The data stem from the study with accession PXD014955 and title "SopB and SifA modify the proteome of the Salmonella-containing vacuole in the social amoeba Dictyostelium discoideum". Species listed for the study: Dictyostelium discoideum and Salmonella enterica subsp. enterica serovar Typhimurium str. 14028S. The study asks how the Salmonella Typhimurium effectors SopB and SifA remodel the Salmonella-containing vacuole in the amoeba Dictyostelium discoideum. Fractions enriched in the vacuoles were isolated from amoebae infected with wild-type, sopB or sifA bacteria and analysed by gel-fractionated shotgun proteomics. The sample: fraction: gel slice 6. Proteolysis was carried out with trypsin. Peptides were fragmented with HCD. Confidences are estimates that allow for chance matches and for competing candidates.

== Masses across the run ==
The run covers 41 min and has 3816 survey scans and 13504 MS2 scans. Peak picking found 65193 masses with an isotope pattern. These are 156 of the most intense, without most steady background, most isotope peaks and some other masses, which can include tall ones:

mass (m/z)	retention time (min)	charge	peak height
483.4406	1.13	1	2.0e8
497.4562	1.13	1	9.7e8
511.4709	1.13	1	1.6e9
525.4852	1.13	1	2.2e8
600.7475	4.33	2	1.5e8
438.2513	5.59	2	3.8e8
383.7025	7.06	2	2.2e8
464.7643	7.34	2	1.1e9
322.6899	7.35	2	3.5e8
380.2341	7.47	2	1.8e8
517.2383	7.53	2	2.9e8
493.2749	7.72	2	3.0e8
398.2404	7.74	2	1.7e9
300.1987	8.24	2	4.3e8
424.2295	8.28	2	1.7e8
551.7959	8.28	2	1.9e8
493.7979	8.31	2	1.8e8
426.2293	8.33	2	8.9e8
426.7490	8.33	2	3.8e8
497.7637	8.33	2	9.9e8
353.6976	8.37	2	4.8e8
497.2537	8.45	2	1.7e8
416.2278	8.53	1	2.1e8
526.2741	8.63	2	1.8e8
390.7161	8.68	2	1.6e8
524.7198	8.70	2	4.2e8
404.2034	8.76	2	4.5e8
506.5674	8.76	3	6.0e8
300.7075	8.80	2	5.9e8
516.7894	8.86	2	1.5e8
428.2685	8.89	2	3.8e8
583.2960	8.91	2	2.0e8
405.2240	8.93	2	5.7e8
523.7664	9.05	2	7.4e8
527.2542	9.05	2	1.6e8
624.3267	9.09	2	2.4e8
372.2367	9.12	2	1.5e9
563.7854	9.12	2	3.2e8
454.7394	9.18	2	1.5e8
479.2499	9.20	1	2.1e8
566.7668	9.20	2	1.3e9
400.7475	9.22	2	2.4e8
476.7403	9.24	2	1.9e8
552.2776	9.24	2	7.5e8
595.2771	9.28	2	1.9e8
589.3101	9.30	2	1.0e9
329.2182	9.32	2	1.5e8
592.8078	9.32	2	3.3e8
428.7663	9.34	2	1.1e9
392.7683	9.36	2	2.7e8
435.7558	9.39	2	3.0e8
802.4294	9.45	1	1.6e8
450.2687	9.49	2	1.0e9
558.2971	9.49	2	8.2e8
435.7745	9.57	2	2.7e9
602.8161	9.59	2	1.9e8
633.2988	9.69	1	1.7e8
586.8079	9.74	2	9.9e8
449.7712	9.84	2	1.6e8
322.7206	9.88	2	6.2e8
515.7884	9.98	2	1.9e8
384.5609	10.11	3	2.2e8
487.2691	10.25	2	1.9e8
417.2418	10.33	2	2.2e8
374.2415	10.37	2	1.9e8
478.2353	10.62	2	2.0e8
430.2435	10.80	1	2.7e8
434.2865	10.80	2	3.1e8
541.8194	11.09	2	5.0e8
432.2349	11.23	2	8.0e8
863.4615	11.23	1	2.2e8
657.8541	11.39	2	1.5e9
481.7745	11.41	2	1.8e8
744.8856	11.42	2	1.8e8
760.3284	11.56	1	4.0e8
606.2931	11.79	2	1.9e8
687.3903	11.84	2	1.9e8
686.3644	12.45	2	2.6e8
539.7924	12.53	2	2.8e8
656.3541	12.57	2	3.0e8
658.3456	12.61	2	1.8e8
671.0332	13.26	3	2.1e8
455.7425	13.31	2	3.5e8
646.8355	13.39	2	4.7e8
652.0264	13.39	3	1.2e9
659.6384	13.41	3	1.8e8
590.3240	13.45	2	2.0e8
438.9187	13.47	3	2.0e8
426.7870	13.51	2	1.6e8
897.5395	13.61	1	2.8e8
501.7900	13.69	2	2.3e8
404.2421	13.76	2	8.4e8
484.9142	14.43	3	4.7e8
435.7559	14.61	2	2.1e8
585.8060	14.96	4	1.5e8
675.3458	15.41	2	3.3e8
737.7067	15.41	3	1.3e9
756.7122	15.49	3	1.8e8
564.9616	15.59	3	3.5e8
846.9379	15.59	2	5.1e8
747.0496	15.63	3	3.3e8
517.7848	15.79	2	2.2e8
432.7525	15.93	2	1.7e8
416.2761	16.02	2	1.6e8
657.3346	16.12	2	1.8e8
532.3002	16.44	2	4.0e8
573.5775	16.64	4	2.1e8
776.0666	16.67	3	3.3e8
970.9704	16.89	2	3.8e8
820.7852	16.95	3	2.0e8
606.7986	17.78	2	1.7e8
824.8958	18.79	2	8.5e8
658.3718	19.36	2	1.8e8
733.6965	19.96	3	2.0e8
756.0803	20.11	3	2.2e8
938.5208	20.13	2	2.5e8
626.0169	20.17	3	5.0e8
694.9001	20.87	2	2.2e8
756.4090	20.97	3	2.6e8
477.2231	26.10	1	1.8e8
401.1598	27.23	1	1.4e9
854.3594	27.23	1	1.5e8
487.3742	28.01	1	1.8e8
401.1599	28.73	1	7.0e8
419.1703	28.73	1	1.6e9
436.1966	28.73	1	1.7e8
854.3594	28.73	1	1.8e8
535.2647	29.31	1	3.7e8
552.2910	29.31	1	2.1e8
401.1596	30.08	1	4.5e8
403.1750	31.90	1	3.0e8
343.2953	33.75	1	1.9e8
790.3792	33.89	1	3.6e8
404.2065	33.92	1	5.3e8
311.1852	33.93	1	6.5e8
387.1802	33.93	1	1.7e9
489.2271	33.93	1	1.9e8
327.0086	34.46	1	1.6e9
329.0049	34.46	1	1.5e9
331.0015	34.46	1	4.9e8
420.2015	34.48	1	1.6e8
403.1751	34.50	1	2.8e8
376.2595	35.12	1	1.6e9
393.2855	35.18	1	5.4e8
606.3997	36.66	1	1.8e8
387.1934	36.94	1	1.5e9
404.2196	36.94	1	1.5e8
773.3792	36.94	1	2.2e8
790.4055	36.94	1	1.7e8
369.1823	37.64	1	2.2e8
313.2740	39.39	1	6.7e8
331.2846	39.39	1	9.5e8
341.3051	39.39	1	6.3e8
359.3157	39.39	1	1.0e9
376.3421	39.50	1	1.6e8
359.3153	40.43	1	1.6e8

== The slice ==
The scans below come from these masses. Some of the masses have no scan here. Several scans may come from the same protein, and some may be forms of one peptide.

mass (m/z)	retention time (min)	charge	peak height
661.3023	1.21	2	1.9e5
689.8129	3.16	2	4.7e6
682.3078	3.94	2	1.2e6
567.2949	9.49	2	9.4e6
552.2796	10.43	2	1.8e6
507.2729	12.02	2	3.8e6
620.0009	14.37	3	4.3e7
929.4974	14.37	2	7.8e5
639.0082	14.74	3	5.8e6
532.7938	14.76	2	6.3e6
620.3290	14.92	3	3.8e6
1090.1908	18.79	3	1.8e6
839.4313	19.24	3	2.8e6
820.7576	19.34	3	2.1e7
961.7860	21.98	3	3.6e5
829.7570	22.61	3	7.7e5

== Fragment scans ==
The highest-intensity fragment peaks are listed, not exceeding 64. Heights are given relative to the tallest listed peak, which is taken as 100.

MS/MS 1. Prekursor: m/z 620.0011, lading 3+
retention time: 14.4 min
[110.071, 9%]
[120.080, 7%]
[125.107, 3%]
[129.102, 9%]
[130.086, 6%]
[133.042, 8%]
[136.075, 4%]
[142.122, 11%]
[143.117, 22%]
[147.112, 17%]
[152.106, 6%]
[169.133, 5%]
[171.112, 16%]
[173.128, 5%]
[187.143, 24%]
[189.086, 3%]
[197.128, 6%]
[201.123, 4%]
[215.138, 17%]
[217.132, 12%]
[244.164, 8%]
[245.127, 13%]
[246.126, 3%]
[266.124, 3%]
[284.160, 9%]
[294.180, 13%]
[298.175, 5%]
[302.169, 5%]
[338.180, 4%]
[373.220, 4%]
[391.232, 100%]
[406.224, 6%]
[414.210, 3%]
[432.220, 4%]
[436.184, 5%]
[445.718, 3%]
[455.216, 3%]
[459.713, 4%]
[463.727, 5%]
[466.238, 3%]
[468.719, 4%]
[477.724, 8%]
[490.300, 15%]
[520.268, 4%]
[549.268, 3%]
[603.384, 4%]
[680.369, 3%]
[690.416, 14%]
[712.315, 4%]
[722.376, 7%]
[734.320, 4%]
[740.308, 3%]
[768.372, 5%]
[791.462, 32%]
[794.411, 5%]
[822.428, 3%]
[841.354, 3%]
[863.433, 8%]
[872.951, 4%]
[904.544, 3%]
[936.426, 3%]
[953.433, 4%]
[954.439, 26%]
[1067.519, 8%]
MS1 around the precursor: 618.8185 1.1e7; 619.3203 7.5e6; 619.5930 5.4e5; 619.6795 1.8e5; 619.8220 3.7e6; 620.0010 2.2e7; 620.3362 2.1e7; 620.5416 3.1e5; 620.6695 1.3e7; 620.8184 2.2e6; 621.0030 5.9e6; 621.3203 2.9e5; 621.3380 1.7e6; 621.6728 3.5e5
Potential peptides:
#1 LTTVHQNC(+57.02)ITSIVPFK - confident
Peaks accounted for: 147.11 -> y1, 294.18 -> y2, 391.23 -> y3, 490.30 -> y4, 603.38 -> y5, 690.42 -> y6, 791.46 -> y7, 904.54 -> y8, 722.38 -> y12^2+, 822.43 -> y14^2+, 872.95 -> y15^2+, 215.14 -> b2, 680.37 -> b6, 794.41 -> b7, 954.44 -> b8, 477.72 -> b8^2+, 1067.52 -> b9, 129.10 -> y1-18, 130.09 -> y1-17, 373.22 -> y3-18, 197.13 -> b2-18, 298.18 -> b3-18, 936.43 -> b8-18, 468.72 -> b8-18^2+, 187.14 -> a2, 173.13 -> internal TV-28, 189.09 -> internal TS, 201.12 -> internal TV, 217.13 -> internal PF-28, 245.13 -> internal PF, 266.12 -> internal HQ, 284.16 -> internal TTV-18, 302.17 -> internal TTV, 338.18 -> internal TVH, 466.24 -> internal TVHQ, 110.07 -> imm. H, 120.08 -> imm. F, 133.04 -> imm. C(cam)

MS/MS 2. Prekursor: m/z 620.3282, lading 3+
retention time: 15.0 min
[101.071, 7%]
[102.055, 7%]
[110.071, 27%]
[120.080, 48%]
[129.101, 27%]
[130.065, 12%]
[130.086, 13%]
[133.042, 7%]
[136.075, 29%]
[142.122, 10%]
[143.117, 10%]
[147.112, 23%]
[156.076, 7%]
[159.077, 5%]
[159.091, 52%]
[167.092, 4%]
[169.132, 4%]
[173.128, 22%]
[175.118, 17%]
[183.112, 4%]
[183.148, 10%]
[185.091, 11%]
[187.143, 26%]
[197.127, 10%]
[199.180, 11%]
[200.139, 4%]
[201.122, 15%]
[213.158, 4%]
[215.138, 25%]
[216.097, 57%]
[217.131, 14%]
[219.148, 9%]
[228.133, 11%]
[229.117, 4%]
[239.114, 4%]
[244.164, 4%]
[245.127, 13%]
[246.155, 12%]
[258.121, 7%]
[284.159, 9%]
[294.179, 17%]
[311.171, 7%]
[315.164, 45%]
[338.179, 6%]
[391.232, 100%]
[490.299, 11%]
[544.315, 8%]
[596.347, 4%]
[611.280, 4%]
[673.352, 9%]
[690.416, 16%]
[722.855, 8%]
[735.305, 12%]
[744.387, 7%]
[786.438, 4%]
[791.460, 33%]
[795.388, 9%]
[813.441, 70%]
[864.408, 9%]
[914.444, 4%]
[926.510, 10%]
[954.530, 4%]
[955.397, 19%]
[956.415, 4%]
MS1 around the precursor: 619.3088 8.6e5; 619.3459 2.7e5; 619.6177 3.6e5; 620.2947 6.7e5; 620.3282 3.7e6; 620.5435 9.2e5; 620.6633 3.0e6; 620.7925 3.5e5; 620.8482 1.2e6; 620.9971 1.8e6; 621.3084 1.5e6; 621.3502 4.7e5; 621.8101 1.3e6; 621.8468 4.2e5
Relative to scan 1, this peptide measures about 0.98 Da heavier. Recurring here: scan 1's b2, y1, y2, y3, y4, y6 and y7. Shifted by that mass, divided by the ion's charge: scan 1's b7 to 795.39, y12^2+ to 722.86.
Potential peptides:
#1 LTTVHQ(+0.98)NC(+57.02)ITSIVPFK - possible
#2 LTTVHQN(+0.98)C(+57.02)ITSIVPFK - possible
Peaks accounted for (best match): 147.11 -> y1, 294.18 -> y2, 391.23 -> y3, 490.30 -> y4, 690.42 -> y6, 791.46 -> y7, 722.86 -> y12^2+, 215.14 -> b2, 795.39 -> b7, 129.10 -> y1-18, 130.09 -> y1-17, 197.13 -> b2-18, 187.14 -> a2, 338.18 -> internal TVH, 110.07 -> imm. H, 120.08 -> imm. F, 133.04 -> imm. C(cam)

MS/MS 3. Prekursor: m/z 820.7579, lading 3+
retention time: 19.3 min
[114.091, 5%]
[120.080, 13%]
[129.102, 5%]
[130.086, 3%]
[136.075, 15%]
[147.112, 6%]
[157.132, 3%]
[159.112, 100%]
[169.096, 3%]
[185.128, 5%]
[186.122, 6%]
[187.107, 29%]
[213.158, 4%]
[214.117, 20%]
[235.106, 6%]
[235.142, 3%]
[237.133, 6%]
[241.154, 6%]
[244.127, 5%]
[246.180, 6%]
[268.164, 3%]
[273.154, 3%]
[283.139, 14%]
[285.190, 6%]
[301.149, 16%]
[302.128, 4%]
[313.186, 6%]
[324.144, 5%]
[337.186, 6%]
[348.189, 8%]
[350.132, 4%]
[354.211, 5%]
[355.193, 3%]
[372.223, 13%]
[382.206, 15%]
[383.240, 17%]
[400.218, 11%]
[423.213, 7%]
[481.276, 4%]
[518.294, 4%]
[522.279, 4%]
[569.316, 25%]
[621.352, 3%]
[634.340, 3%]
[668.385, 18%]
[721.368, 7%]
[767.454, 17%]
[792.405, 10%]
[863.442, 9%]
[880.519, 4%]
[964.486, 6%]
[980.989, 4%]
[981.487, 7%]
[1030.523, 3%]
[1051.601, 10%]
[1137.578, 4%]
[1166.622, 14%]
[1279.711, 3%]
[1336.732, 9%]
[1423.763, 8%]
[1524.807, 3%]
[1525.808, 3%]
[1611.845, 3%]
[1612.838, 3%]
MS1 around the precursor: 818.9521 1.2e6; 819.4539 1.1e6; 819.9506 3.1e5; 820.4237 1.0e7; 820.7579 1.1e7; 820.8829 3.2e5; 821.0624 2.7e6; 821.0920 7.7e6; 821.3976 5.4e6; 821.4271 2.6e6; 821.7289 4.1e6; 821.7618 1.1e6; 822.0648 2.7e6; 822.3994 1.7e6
Potential peptides:
#1 SVGGVVSDFSTSGLDGNIVVWHVK isolated at M+1 - confident
Peaks accounted for: 147.11 -> y1, 246.18 -> y2, 383.24 -> y3, 569.32 -> y4, 668.39 -> y5, 767.45 -> y6, 1051.60 -> y9, 1166.62 -> y10, 1279.71 -> y11, 1336.73 -> y12, 1423.76 -> y13, 1524.81 -> y14, 1611.85 -> y15, 980.99 -> y18^2+, 1030.52 -> y19^2+, 187.11 -> b2, 244.13 -> b3, 301.15 -> b4, 400.22 -> b5, 129.10 -> y1-18, 130.09 -> y1-17, 169.10 -> b2-18, 283.14 -> b4-18, 382.21 -> b5-18, 481.28 -> b6-18, 159.11 -> a2, 273.15 -> a4, 372.22 -> a5, 213.16 -> internal IV, 214.12 -> internal VGG, 235.11 -> internal FS, 237.13 -> internal HV, 313.19 -> internal VGGV, 324.14 -> internal WH, 350.13 -> internal SDF, 423.21 -> internal VWH, 522.28 -> internal VVWH, 120.08 -> imm. F, 981.49 -> y18^2+ isotope, 1525.81 -> y14 isotope, 1612.84 -> y15 isotope

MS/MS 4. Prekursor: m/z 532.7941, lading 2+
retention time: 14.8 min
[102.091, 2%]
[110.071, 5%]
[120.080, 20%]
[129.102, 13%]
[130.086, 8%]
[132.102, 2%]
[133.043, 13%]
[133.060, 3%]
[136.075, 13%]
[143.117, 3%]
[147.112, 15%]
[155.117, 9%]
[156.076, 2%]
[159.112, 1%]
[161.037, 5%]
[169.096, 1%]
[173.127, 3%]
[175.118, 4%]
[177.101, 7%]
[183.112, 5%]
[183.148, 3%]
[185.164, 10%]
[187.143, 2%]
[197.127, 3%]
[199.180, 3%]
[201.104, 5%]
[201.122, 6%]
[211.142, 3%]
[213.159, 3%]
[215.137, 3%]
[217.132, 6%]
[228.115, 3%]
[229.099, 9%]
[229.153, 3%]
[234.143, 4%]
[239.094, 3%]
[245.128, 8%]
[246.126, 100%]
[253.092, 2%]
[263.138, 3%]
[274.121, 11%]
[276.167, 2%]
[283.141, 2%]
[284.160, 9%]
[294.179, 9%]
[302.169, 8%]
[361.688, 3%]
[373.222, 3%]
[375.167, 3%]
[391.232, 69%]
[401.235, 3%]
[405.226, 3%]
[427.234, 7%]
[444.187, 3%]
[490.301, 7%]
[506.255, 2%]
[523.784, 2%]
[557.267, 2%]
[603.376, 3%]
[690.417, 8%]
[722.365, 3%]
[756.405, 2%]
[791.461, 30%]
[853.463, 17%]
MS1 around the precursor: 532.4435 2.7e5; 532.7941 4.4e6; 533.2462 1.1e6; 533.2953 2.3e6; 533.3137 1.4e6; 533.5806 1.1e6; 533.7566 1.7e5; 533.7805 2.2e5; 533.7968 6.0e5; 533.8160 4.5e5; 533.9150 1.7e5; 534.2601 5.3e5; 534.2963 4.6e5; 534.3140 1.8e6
Compared with scan 1, the neutral mass is about 793.41 Da lighter. The peaks in common include scan 1's y1, y2, y3, y4, y6 and y7.
Potential peptides:
#1 C(+57.02)ITSIVPFK - confident
Peaks accounted for: 147.11 -> y1, 294.18 -> y2, 391.23 -> y3, 490.30 -> y4, 690.42 -> y6, 791.46 -> y7, 274.12 -> b2, 375.17 -> b3, 129.10 -> y1-18, 130.09 -> y1-17, 276.17 -> y2-18, 373.22 -> y3-18, 444.19 -> b4-18, 557.27 -> b5-18, 133.04 -> a1, 246.13 -> a2, 523.78 -> parent-18^2+, 173.13 -> internal SI-28, 183.11 -> internal SI-18, 185.16 -> internal IV-28, 187.14 -> internal IT-28, 197.13 -> internal VP, 201.12 -> internal SI, 213.16 -> internal IV, 215.14 -> internal IT, 217.13 -> internal PF-28, 245.13 -> internal PF, 284.16 -> internal ITS-18, 302.17 -> internal ITS, 401.24 -> internal TSIV, 120.08 -> imm. F

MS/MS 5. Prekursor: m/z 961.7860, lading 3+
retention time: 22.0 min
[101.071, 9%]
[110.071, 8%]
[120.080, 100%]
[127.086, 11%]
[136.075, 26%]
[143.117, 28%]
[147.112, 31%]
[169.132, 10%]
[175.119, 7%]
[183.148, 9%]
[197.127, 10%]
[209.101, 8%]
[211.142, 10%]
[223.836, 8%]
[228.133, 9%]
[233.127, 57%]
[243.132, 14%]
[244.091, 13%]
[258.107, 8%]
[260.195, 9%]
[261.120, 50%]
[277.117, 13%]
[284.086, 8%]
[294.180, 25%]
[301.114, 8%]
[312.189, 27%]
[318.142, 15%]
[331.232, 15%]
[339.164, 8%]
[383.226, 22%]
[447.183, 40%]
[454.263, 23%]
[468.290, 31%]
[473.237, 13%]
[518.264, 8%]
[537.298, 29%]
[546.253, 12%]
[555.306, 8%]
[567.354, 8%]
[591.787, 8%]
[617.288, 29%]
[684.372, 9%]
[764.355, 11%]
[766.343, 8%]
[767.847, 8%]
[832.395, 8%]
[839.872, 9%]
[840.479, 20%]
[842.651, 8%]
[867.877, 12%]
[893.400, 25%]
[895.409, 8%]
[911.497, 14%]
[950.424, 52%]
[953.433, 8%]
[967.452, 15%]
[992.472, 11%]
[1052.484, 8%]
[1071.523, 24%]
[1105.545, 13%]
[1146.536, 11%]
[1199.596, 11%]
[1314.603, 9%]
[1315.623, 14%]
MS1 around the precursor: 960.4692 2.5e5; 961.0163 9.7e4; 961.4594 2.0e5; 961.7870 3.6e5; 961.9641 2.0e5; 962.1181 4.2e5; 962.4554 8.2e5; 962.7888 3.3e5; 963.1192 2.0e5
Potential peptides:
#1 PYGEVAFGEPVFEFDQC(+57.02)ASWVHALK - confident
Peaks accounted for: 147.11 -> y1, 260.20 -> y2, 331.23 -> y3, 468.29 -> y4, 567.35 -> y5, 840.48 -> y7, 911.50 -> y8, 1071.52 -> y9, 1199.60 -> y10, 1314.60 -> y11, 967.45 -> y16^2+, 261.12 -> b2, 318.14 -> b3, 447.18 -> b4, 546.25 -> b5, 617.29 -> b6, 764.36 -> b7, 950.42 -> b9, 1146.54 -> b11, 591.79 -> y10-17^2+, 233.13 -> a2, 169.13 -> internal PV-28, 197.13 -> internal PV, 209.10 -> internal HA, 244.09 -> internal DQ, 277.12 -> internal FE, 473.24 -> internal EPVF, 101.07 -> imm. Q, 110.07 -> imm. H, 120.08 -> imm. F, 136.08 -> imm. Y

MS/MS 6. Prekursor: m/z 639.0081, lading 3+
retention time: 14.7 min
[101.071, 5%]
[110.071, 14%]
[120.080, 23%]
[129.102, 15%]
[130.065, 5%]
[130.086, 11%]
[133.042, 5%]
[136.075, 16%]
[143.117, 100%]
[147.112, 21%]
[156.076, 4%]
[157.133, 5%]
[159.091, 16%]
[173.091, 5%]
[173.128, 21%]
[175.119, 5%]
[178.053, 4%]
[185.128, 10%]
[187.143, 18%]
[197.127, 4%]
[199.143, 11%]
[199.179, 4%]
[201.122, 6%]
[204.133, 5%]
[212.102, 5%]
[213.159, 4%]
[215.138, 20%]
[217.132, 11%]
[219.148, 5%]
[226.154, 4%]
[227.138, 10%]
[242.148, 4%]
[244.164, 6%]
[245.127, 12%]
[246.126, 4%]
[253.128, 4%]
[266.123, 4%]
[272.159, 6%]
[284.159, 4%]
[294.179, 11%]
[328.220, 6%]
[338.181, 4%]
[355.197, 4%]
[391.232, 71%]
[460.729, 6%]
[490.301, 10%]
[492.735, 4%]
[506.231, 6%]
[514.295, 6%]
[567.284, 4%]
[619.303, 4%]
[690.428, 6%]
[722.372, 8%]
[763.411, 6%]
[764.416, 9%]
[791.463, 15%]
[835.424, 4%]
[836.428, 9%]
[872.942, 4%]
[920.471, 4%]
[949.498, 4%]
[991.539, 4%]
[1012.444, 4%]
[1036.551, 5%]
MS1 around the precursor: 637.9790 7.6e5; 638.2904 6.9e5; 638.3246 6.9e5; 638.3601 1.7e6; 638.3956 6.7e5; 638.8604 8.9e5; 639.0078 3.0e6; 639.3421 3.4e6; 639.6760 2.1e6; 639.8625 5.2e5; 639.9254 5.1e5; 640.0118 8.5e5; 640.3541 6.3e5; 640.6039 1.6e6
Compared with scan 1, this peptide measures about 57.02 Da heavier. Recurring here: that scan's y1, y2, y3, y4, y7, y12^2+ and y15^2+. Moved by the same mass, divided by the ion's charge: that scan's b2 to 272.16, b8^2+ to 506.23.
Potential peptides:
#1 (+57.02)-LTTVHQNC(+57.02)ITSIVPFK - likely
Peaks accounted for: 147.11 -> y1, 294.18 -> y2, 391.23 -> y3, 490.30 -> y4, 791.46 -> y7, 722.37 -> y12^2+, 872.94 -> y15^2+, 272.16 -> b2, 506.23 -> b8^2+, 129.10 -> y1-18, 130.09 -> y1-17, 355.20 -> b3-18, 143.12 -> a1, 244.16 -> a2, 173.13 -> internal TV-28, 187.14 -> internal IT-28, 197.13 -> internal VP, 201.12 -> internal TV, 213.16 -> internal IV, 215.14 -> internal IT, 217.13 -> internal PF-28, 245.13 -> internal PF, 266.12 -> internal HQ, 338.18 -> internal TVH, 101.07 -> imm. Q, 110.07 -> imm. H, 120.08 -> imm. F, 133.04 -> imm. C(cam)

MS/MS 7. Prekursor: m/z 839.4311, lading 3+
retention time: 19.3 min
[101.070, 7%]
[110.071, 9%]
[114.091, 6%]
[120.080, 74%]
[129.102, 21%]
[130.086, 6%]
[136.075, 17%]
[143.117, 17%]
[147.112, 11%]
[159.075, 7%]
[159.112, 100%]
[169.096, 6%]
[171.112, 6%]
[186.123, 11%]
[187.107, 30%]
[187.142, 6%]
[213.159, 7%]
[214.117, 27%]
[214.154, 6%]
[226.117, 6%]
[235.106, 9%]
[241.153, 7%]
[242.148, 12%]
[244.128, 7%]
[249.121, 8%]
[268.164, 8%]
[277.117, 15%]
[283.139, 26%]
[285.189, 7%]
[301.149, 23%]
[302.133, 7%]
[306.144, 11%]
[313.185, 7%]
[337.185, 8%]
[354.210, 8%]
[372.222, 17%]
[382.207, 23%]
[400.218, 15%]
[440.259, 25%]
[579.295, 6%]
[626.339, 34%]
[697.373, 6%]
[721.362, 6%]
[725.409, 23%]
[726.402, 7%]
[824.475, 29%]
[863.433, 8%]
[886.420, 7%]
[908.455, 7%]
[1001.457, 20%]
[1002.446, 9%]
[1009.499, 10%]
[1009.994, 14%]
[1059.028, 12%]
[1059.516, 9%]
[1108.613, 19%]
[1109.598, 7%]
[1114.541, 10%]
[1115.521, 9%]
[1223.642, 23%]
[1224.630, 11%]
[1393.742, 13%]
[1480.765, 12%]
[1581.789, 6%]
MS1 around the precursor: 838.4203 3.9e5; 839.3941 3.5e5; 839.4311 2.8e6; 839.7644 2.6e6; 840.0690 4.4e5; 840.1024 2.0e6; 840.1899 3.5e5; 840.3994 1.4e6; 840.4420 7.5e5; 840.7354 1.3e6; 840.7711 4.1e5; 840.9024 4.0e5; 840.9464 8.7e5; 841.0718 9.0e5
Potential peptides:
#1 SVGGVVSDFSTSGLDGNIVVWH(+57.02)VK - likely
Peaks accounted for: 147.11 -> y1, 440.26 -> y3, 626.34 -> y4, 725.41 -> y5, 824.48 -> y6, 1108.61 -> y9, 1223.64 -> y10, 1393.74 -> y12, 697.37 -> y12^2+, 1480.77 -> y13, 908.46 -> y16^2+, 1009.50 -> y18^2+, 1059.03 -> y19^2+, 187.11 -> b2, 244.13 -> b3, 301.15 -> b4, 400.22 -> b5, 129.10 -> y1-18, 130.09 -> y1-17, 169.10 -> b2-18, 226.12 -> b3-18, 283.14 -> b4-18, 382.21 -> b5-18, 159.11 -> a2, 372.22 -> a5, 143.12 -> internal GL-28, 171.11 -> internal GL, 213.16 -> internal IV, 214.12 -> internal VGG, 235.11 -> internal FS, 302.13 -> internal VSD, 313.19 -> internal VGGV, 110.07 -> imm. H, 120.08 -> imm. F, 1009.99 -> y18^2+ isotope

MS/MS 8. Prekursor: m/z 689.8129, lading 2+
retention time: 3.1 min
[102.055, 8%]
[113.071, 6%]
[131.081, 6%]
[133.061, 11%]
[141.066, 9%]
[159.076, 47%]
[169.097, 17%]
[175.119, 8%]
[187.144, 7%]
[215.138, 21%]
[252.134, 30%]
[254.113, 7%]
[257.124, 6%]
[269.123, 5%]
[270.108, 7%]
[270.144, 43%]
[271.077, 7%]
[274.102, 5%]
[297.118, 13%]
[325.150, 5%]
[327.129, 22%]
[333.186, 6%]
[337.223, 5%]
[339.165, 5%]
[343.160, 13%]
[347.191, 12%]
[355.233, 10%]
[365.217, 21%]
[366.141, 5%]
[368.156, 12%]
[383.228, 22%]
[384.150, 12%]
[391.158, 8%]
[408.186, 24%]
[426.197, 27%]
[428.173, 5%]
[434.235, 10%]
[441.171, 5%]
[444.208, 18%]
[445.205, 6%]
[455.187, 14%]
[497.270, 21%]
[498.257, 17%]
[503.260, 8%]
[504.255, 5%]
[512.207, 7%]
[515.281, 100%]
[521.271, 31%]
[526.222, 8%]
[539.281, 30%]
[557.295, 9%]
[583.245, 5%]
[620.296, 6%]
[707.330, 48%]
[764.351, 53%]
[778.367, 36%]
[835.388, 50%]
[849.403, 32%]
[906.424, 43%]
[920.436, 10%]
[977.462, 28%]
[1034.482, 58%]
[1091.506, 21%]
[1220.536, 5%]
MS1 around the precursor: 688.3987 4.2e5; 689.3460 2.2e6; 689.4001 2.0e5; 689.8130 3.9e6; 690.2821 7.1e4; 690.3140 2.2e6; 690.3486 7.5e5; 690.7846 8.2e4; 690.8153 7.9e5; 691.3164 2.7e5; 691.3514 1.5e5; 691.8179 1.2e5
Potential peptides:
#1 ASEGGAAAGSE(+57.02)TSAR - likely
Peaks accounted for: 175.12 -> y1, 333.19 -> y3, 434.24 -> y4, 620.30 -> y5, 707.33 -> y6, 764.35 -> y7, 835.39 -> y8, 906.42 -> y9, 977.46 -> y10, 1034.48 -> y11, 1091.51 -> y12, 1220.54 -> y13, 159.08 -> b2, 445.21 -> y9-17^2+, 141.07 -> b2-18, 270.11 -> b3-18, 327.13 -> b4-18, 384.15 -> b5-18, 455.19 -> b6-18, 526.22 -> b7-18, 131.08 -> a2, 257.12 -> internal GGAA, 274.10 -> internal SE(+57.02), 102.06 -> imm. E

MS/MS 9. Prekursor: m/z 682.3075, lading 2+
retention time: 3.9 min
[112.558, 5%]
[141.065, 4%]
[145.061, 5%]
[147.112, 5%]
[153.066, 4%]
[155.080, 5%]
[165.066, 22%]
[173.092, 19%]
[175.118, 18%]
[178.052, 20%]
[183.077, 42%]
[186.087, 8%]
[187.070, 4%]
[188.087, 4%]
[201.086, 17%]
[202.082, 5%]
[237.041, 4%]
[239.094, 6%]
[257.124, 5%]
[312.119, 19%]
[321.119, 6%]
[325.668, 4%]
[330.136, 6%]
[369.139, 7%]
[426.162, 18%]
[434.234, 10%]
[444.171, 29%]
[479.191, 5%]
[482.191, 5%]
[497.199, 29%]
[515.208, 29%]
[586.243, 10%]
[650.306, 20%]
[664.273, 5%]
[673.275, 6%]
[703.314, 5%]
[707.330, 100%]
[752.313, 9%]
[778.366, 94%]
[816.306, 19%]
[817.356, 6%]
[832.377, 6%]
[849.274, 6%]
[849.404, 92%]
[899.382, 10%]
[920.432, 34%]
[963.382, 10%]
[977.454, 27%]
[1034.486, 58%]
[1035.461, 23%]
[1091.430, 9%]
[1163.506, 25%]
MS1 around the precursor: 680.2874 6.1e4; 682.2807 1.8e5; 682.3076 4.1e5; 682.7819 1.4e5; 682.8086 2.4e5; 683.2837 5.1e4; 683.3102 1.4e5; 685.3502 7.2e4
Potential peptides:
#1 (+42.01)-ASEGGAAAGSETSAR - likely
Peaks accounted for: 175.12 -> y1, 434.23 -> y4, 650.31 -> y6, 707.33 -> y7, 778.37 -> y8, 849.40 -> y9, 920.43 -> y10, 977.45 -> y11, 1034.49 -> y12, 201.09 -> b2, 444.17 -> b5, 515.21 -> b6, 586.24 -> b7, 832.38 -> y9-17, 183.08 -> b2-18, 312.12 -> b3-18, 369.14 -> b4-18, 426.16 -> b5-18, 497.20 -> b6-18, 173.09 -> a2, 145.06 -> internal GS, 186.09 -> internal GGA, 187.07 -> internal EG, 257.12 -> internal GGAA

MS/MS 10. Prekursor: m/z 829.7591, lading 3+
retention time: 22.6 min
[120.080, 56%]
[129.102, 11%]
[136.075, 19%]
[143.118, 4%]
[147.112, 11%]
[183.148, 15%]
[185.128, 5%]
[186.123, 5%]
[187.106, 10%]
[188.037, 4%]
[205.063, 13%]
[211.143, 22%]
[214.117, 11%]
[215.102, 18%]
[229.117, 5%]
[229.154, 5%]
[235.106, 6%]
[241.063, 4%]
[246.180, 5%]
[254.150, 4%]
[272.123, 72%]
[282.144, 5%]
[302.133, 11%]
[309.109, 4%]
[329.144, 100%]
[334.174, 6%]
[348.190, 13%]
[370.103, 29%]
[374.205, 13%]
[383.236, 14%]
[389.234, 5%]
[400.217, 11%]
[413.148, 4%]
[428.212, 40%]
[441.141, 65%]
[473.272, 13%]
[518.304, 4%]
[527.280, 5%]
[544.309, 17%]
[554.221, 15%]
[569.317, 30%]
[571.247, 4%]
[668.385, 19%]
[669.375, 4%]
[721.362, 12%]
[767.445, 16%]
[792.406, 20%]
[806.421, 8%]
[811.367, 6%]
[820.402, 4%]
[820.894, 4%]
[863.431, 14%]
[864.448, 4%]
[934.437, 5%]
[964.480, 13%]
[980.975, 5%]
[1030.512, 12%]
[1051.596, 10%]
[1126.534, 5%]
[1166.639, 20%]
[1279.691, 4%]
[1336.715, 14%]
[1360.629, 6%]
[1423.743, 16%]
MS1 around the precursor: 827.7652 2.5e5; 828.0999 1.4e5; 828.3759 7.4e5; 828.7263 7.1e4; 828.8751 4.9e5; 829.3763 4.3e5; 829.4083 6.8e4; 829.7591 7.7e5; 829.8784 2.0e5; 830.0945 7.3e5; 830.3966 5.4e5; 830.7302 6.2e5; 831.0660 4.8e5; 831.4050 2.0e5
Potential peptides:
#1 (+27.99)-SVGGVVSDFSTSGLDGNIVVWHVK - probable
Peaks accounted for: 147.11 -> y1, 246.18 -> y2, 383.24 -> y3, 569.32 -> y4, 668.39 -> y5, 767.45 -> y6, 1051.60 -> y9, 1166.64 -> y10, 1279.69 -> y11, 1336.72 -> y12, 1423.74 -> y13, 806.42 -> y15^2+, 980.98 -> y18^2+, 1030.51 -> y19^2+, 215.10 -> b2, 272.12 -> b3, 329.14 -> b4, 428.21 -> b5, 527.28 -> b6, 129.10 -> y1-18, 229.15 -> y2-17, 187.11 -> a2, 400.22 -> a5, 214.12 -> internal VGG, 229.12 -> internal LD, 235.11 -> internal FS, 302.13 -> internal VSD, 120.08 -> imm. F

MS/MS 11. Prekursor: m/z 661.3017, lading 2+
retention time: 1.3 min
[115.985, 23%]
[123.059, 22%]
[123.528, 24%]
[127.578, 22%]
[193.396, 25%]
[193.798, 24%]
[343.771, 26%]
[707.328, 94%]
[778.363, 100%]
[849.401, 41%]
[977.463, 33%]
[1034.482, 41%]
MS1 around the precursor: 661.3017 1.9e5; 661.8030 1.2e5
Potential peptides:
#1 ASEGGAAAGSETSAR - probable
Peaks accounted for: 707.33 -> y7, 778.36 -> y8, 849.40 -> y9, 977.46 -> y11, 1034.48 -> y12

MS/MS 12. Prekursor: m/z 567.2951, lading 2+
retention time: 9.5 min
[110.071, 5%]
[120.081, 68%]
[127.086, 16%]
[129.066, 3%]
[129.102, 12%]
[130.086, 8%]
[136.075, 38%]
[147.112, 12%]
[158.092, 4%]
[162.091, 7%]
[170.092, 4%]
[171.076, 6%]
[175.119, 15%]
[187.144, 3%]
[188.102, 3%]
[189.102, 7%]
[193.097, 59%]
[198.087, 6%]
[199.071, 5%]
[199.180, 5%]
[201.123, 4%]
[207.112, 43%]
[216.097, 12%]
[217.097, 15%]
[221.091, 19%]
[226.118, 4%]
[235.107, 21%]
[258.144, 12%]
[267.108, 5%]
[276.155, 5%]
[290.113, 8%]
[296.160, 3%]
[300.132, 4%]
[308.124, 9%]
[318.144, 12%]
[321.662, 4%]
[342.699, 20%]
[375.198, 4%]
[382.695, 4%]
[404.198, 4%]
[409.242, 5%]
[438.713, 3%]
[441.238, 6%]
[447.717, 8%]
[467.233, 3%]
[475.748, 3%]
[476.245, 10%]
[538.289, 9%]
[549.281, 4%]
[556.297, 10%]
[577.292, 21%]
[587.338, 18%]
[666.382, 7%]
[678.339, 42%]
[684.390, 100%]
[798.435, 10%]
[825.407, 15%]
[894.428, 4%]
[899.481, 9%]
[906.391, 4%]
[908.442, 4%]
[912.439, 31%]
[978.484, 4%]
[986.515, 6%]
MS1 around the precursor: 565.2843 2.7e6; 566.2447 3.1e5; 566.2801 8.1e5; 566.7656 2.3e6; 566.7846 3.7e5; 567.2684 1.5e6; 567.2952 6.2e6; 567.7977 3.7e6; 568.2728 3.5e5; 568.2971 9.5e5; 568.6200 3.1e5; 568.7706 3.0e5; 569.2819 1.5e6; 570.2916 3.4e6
Potential peptides:
#1 FSTNPPTIEK - confident
Peaks accounted for: 147.11 -> y1, 276.16 -> y2, 587.34 -> y5, 684.39 -> y6, 342.70 -> y6^2+, 798.44 -> y7, 899.48 -> y8, 986.52 -> y9, 235.11 -> b2, 129.10 -> y1-18, 130.09 -> y1-17, 258.14 -> y2-18, 666.38 -> y6-18, 441.24 -> y8-18^2+, 217.10 -> b2-18, 318.14 -> b3-18, 207.11 -> a2, 188.10 -> internal TN-28, 198.09 -> internal TN-18, 216.10 -> internal TN, 296.16 -> internal PPT, 409.24 -> internal PPTI, 538.29 -> internal PPTIE, 120.08 -> imm. F

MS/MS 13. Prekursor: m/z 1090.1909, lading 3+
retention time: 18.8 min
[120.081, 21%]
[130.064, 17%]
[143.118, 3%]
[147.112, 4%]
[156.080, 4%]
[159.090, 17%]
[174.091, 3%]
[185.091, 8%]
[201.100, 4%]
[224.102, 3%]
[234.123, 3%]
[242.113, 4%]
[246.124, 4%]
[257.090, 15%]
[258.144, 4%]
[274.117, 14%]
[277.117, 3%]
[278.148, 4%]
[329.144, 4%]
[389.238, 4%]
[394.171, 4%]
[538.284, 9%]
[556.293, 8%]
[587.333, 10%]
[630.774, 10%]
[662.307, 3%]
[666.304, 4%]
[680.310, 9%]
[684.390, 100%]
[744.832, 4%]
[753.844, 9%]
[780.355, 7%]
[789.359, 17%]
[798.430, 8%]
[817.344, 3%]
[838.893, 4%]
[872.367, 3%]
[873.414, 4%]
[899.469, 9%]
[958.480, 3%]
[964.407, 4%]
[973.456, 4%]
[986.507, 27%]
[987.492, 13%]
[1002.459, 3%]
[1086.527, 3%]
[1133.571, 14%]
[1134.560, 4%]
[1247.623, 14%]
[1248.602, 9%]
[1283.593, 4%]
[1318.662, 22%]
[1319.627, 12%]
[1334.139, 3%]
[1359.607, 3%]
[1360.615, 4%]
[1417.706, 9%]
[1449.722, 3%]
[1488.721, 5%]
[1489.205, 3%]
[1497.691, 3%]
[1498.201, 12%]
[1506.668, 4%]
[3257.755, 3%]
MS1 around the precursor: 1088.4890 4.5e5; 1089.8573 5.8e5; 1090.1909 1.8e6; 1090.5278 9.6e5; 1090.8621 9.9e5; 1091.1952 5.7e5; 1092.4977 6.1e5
Potential peptides:
#1 WSPSGSTLAYSSHDGVFAVANFSTNPPTIEK isolated at M+1 - likely
#2 WSPSGSTLAYSSHDGVFAVAN(+0.98)FSTNPPTIEK - unlikely
Peaks accounted for (best match): 147.11 -> y1, 389.24 -> y3, 587.33 -> y5, 684.39 -> y6, 798.43 -> y7, 899.47 -> y8, 986.51 -> y9, 1133.57 -> y10, 1247.62 -> y11, 1318.66 -> y12, 1417.71 -> y13, 274.12 -> b2, 258.14 -> y2-18, 1488.72 -> y29-18^2+, 1489.21 -> y29-17^2+, 1283.59 -> b25-18^2+, 246.12 -> a2, 185.09 -> internal SP, 224.10 -> internal PSG-18, 242.11 -> internal PSG, 329.14 -> internal SPSG, 538.28 -> internal PPTIE, 120.08 -> imm. F, 159.09 -> imm. W

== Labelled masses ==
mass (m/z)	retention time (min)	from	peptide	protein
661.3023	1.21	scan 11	ASEGGAAAGSETSAR	arcA
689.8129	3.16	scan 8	ASEGGAAAGSE(+57.02)TSAR (uncertain)	arcA, if the peptide is right
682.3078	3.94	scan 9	(+42.01)-ASEGGAAAGSETSAR (uncertain)	arcA, if the peptide is right
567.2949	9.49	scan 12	FSTNPPTIEK	arcA
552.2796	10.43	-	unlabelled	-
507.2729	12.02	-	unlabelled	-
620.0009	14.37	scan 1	LTTVHQNC(+57.02)ITSIVPFK	arcA
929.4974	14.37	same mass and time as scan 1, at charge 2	LTTVHQNC(+57.02)ITSIVPFK	arcA
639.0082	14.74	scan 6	(+57.02)-LTTVHQNC(+57.02)ITSIVPFK (uncertain)	arcA, if the peptide is right
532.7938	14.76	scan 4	C(+57.02)ITSIVPFK	arcA
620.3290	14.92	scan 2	LTTVHQ(+0.98)NC(+57.02)ITSIVPFK (site uncertain)	arcA
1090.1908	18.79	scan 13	WSPSGSTLAYSSHDGVFAVANFSTNPPTIEK isolated at M+1 (uncertain)	arcA
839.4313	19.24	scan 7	SVGGVVSDFSTSGLDGNIVVWH(+57.02)VK (uncertain)	arcA, if the peptide is right
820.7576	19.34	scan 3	SVGGVVSDFSTSGLDGNIVVWHVK isolated at M+1	arcA
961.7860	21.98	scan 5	PYGEVAFGEPVFEFDQC(+57.02)ASWVHALK	arcA
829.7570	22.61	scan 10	(+27.99)-SVGGVVSDFSTSGLDGNIVVWHVK	arcA

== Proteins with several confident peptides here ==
- Scans 1, 2, 3, 4, 5, 10, 11, 12 and 13: 7 peptides of Actin-related protein 2/3 complex subunit 1 (arcA, O96622). These scans cover residues 185-240, 286-300 and 319-358 of its 369 residues. Scans 6, 7, 8 and 9 may belong here too.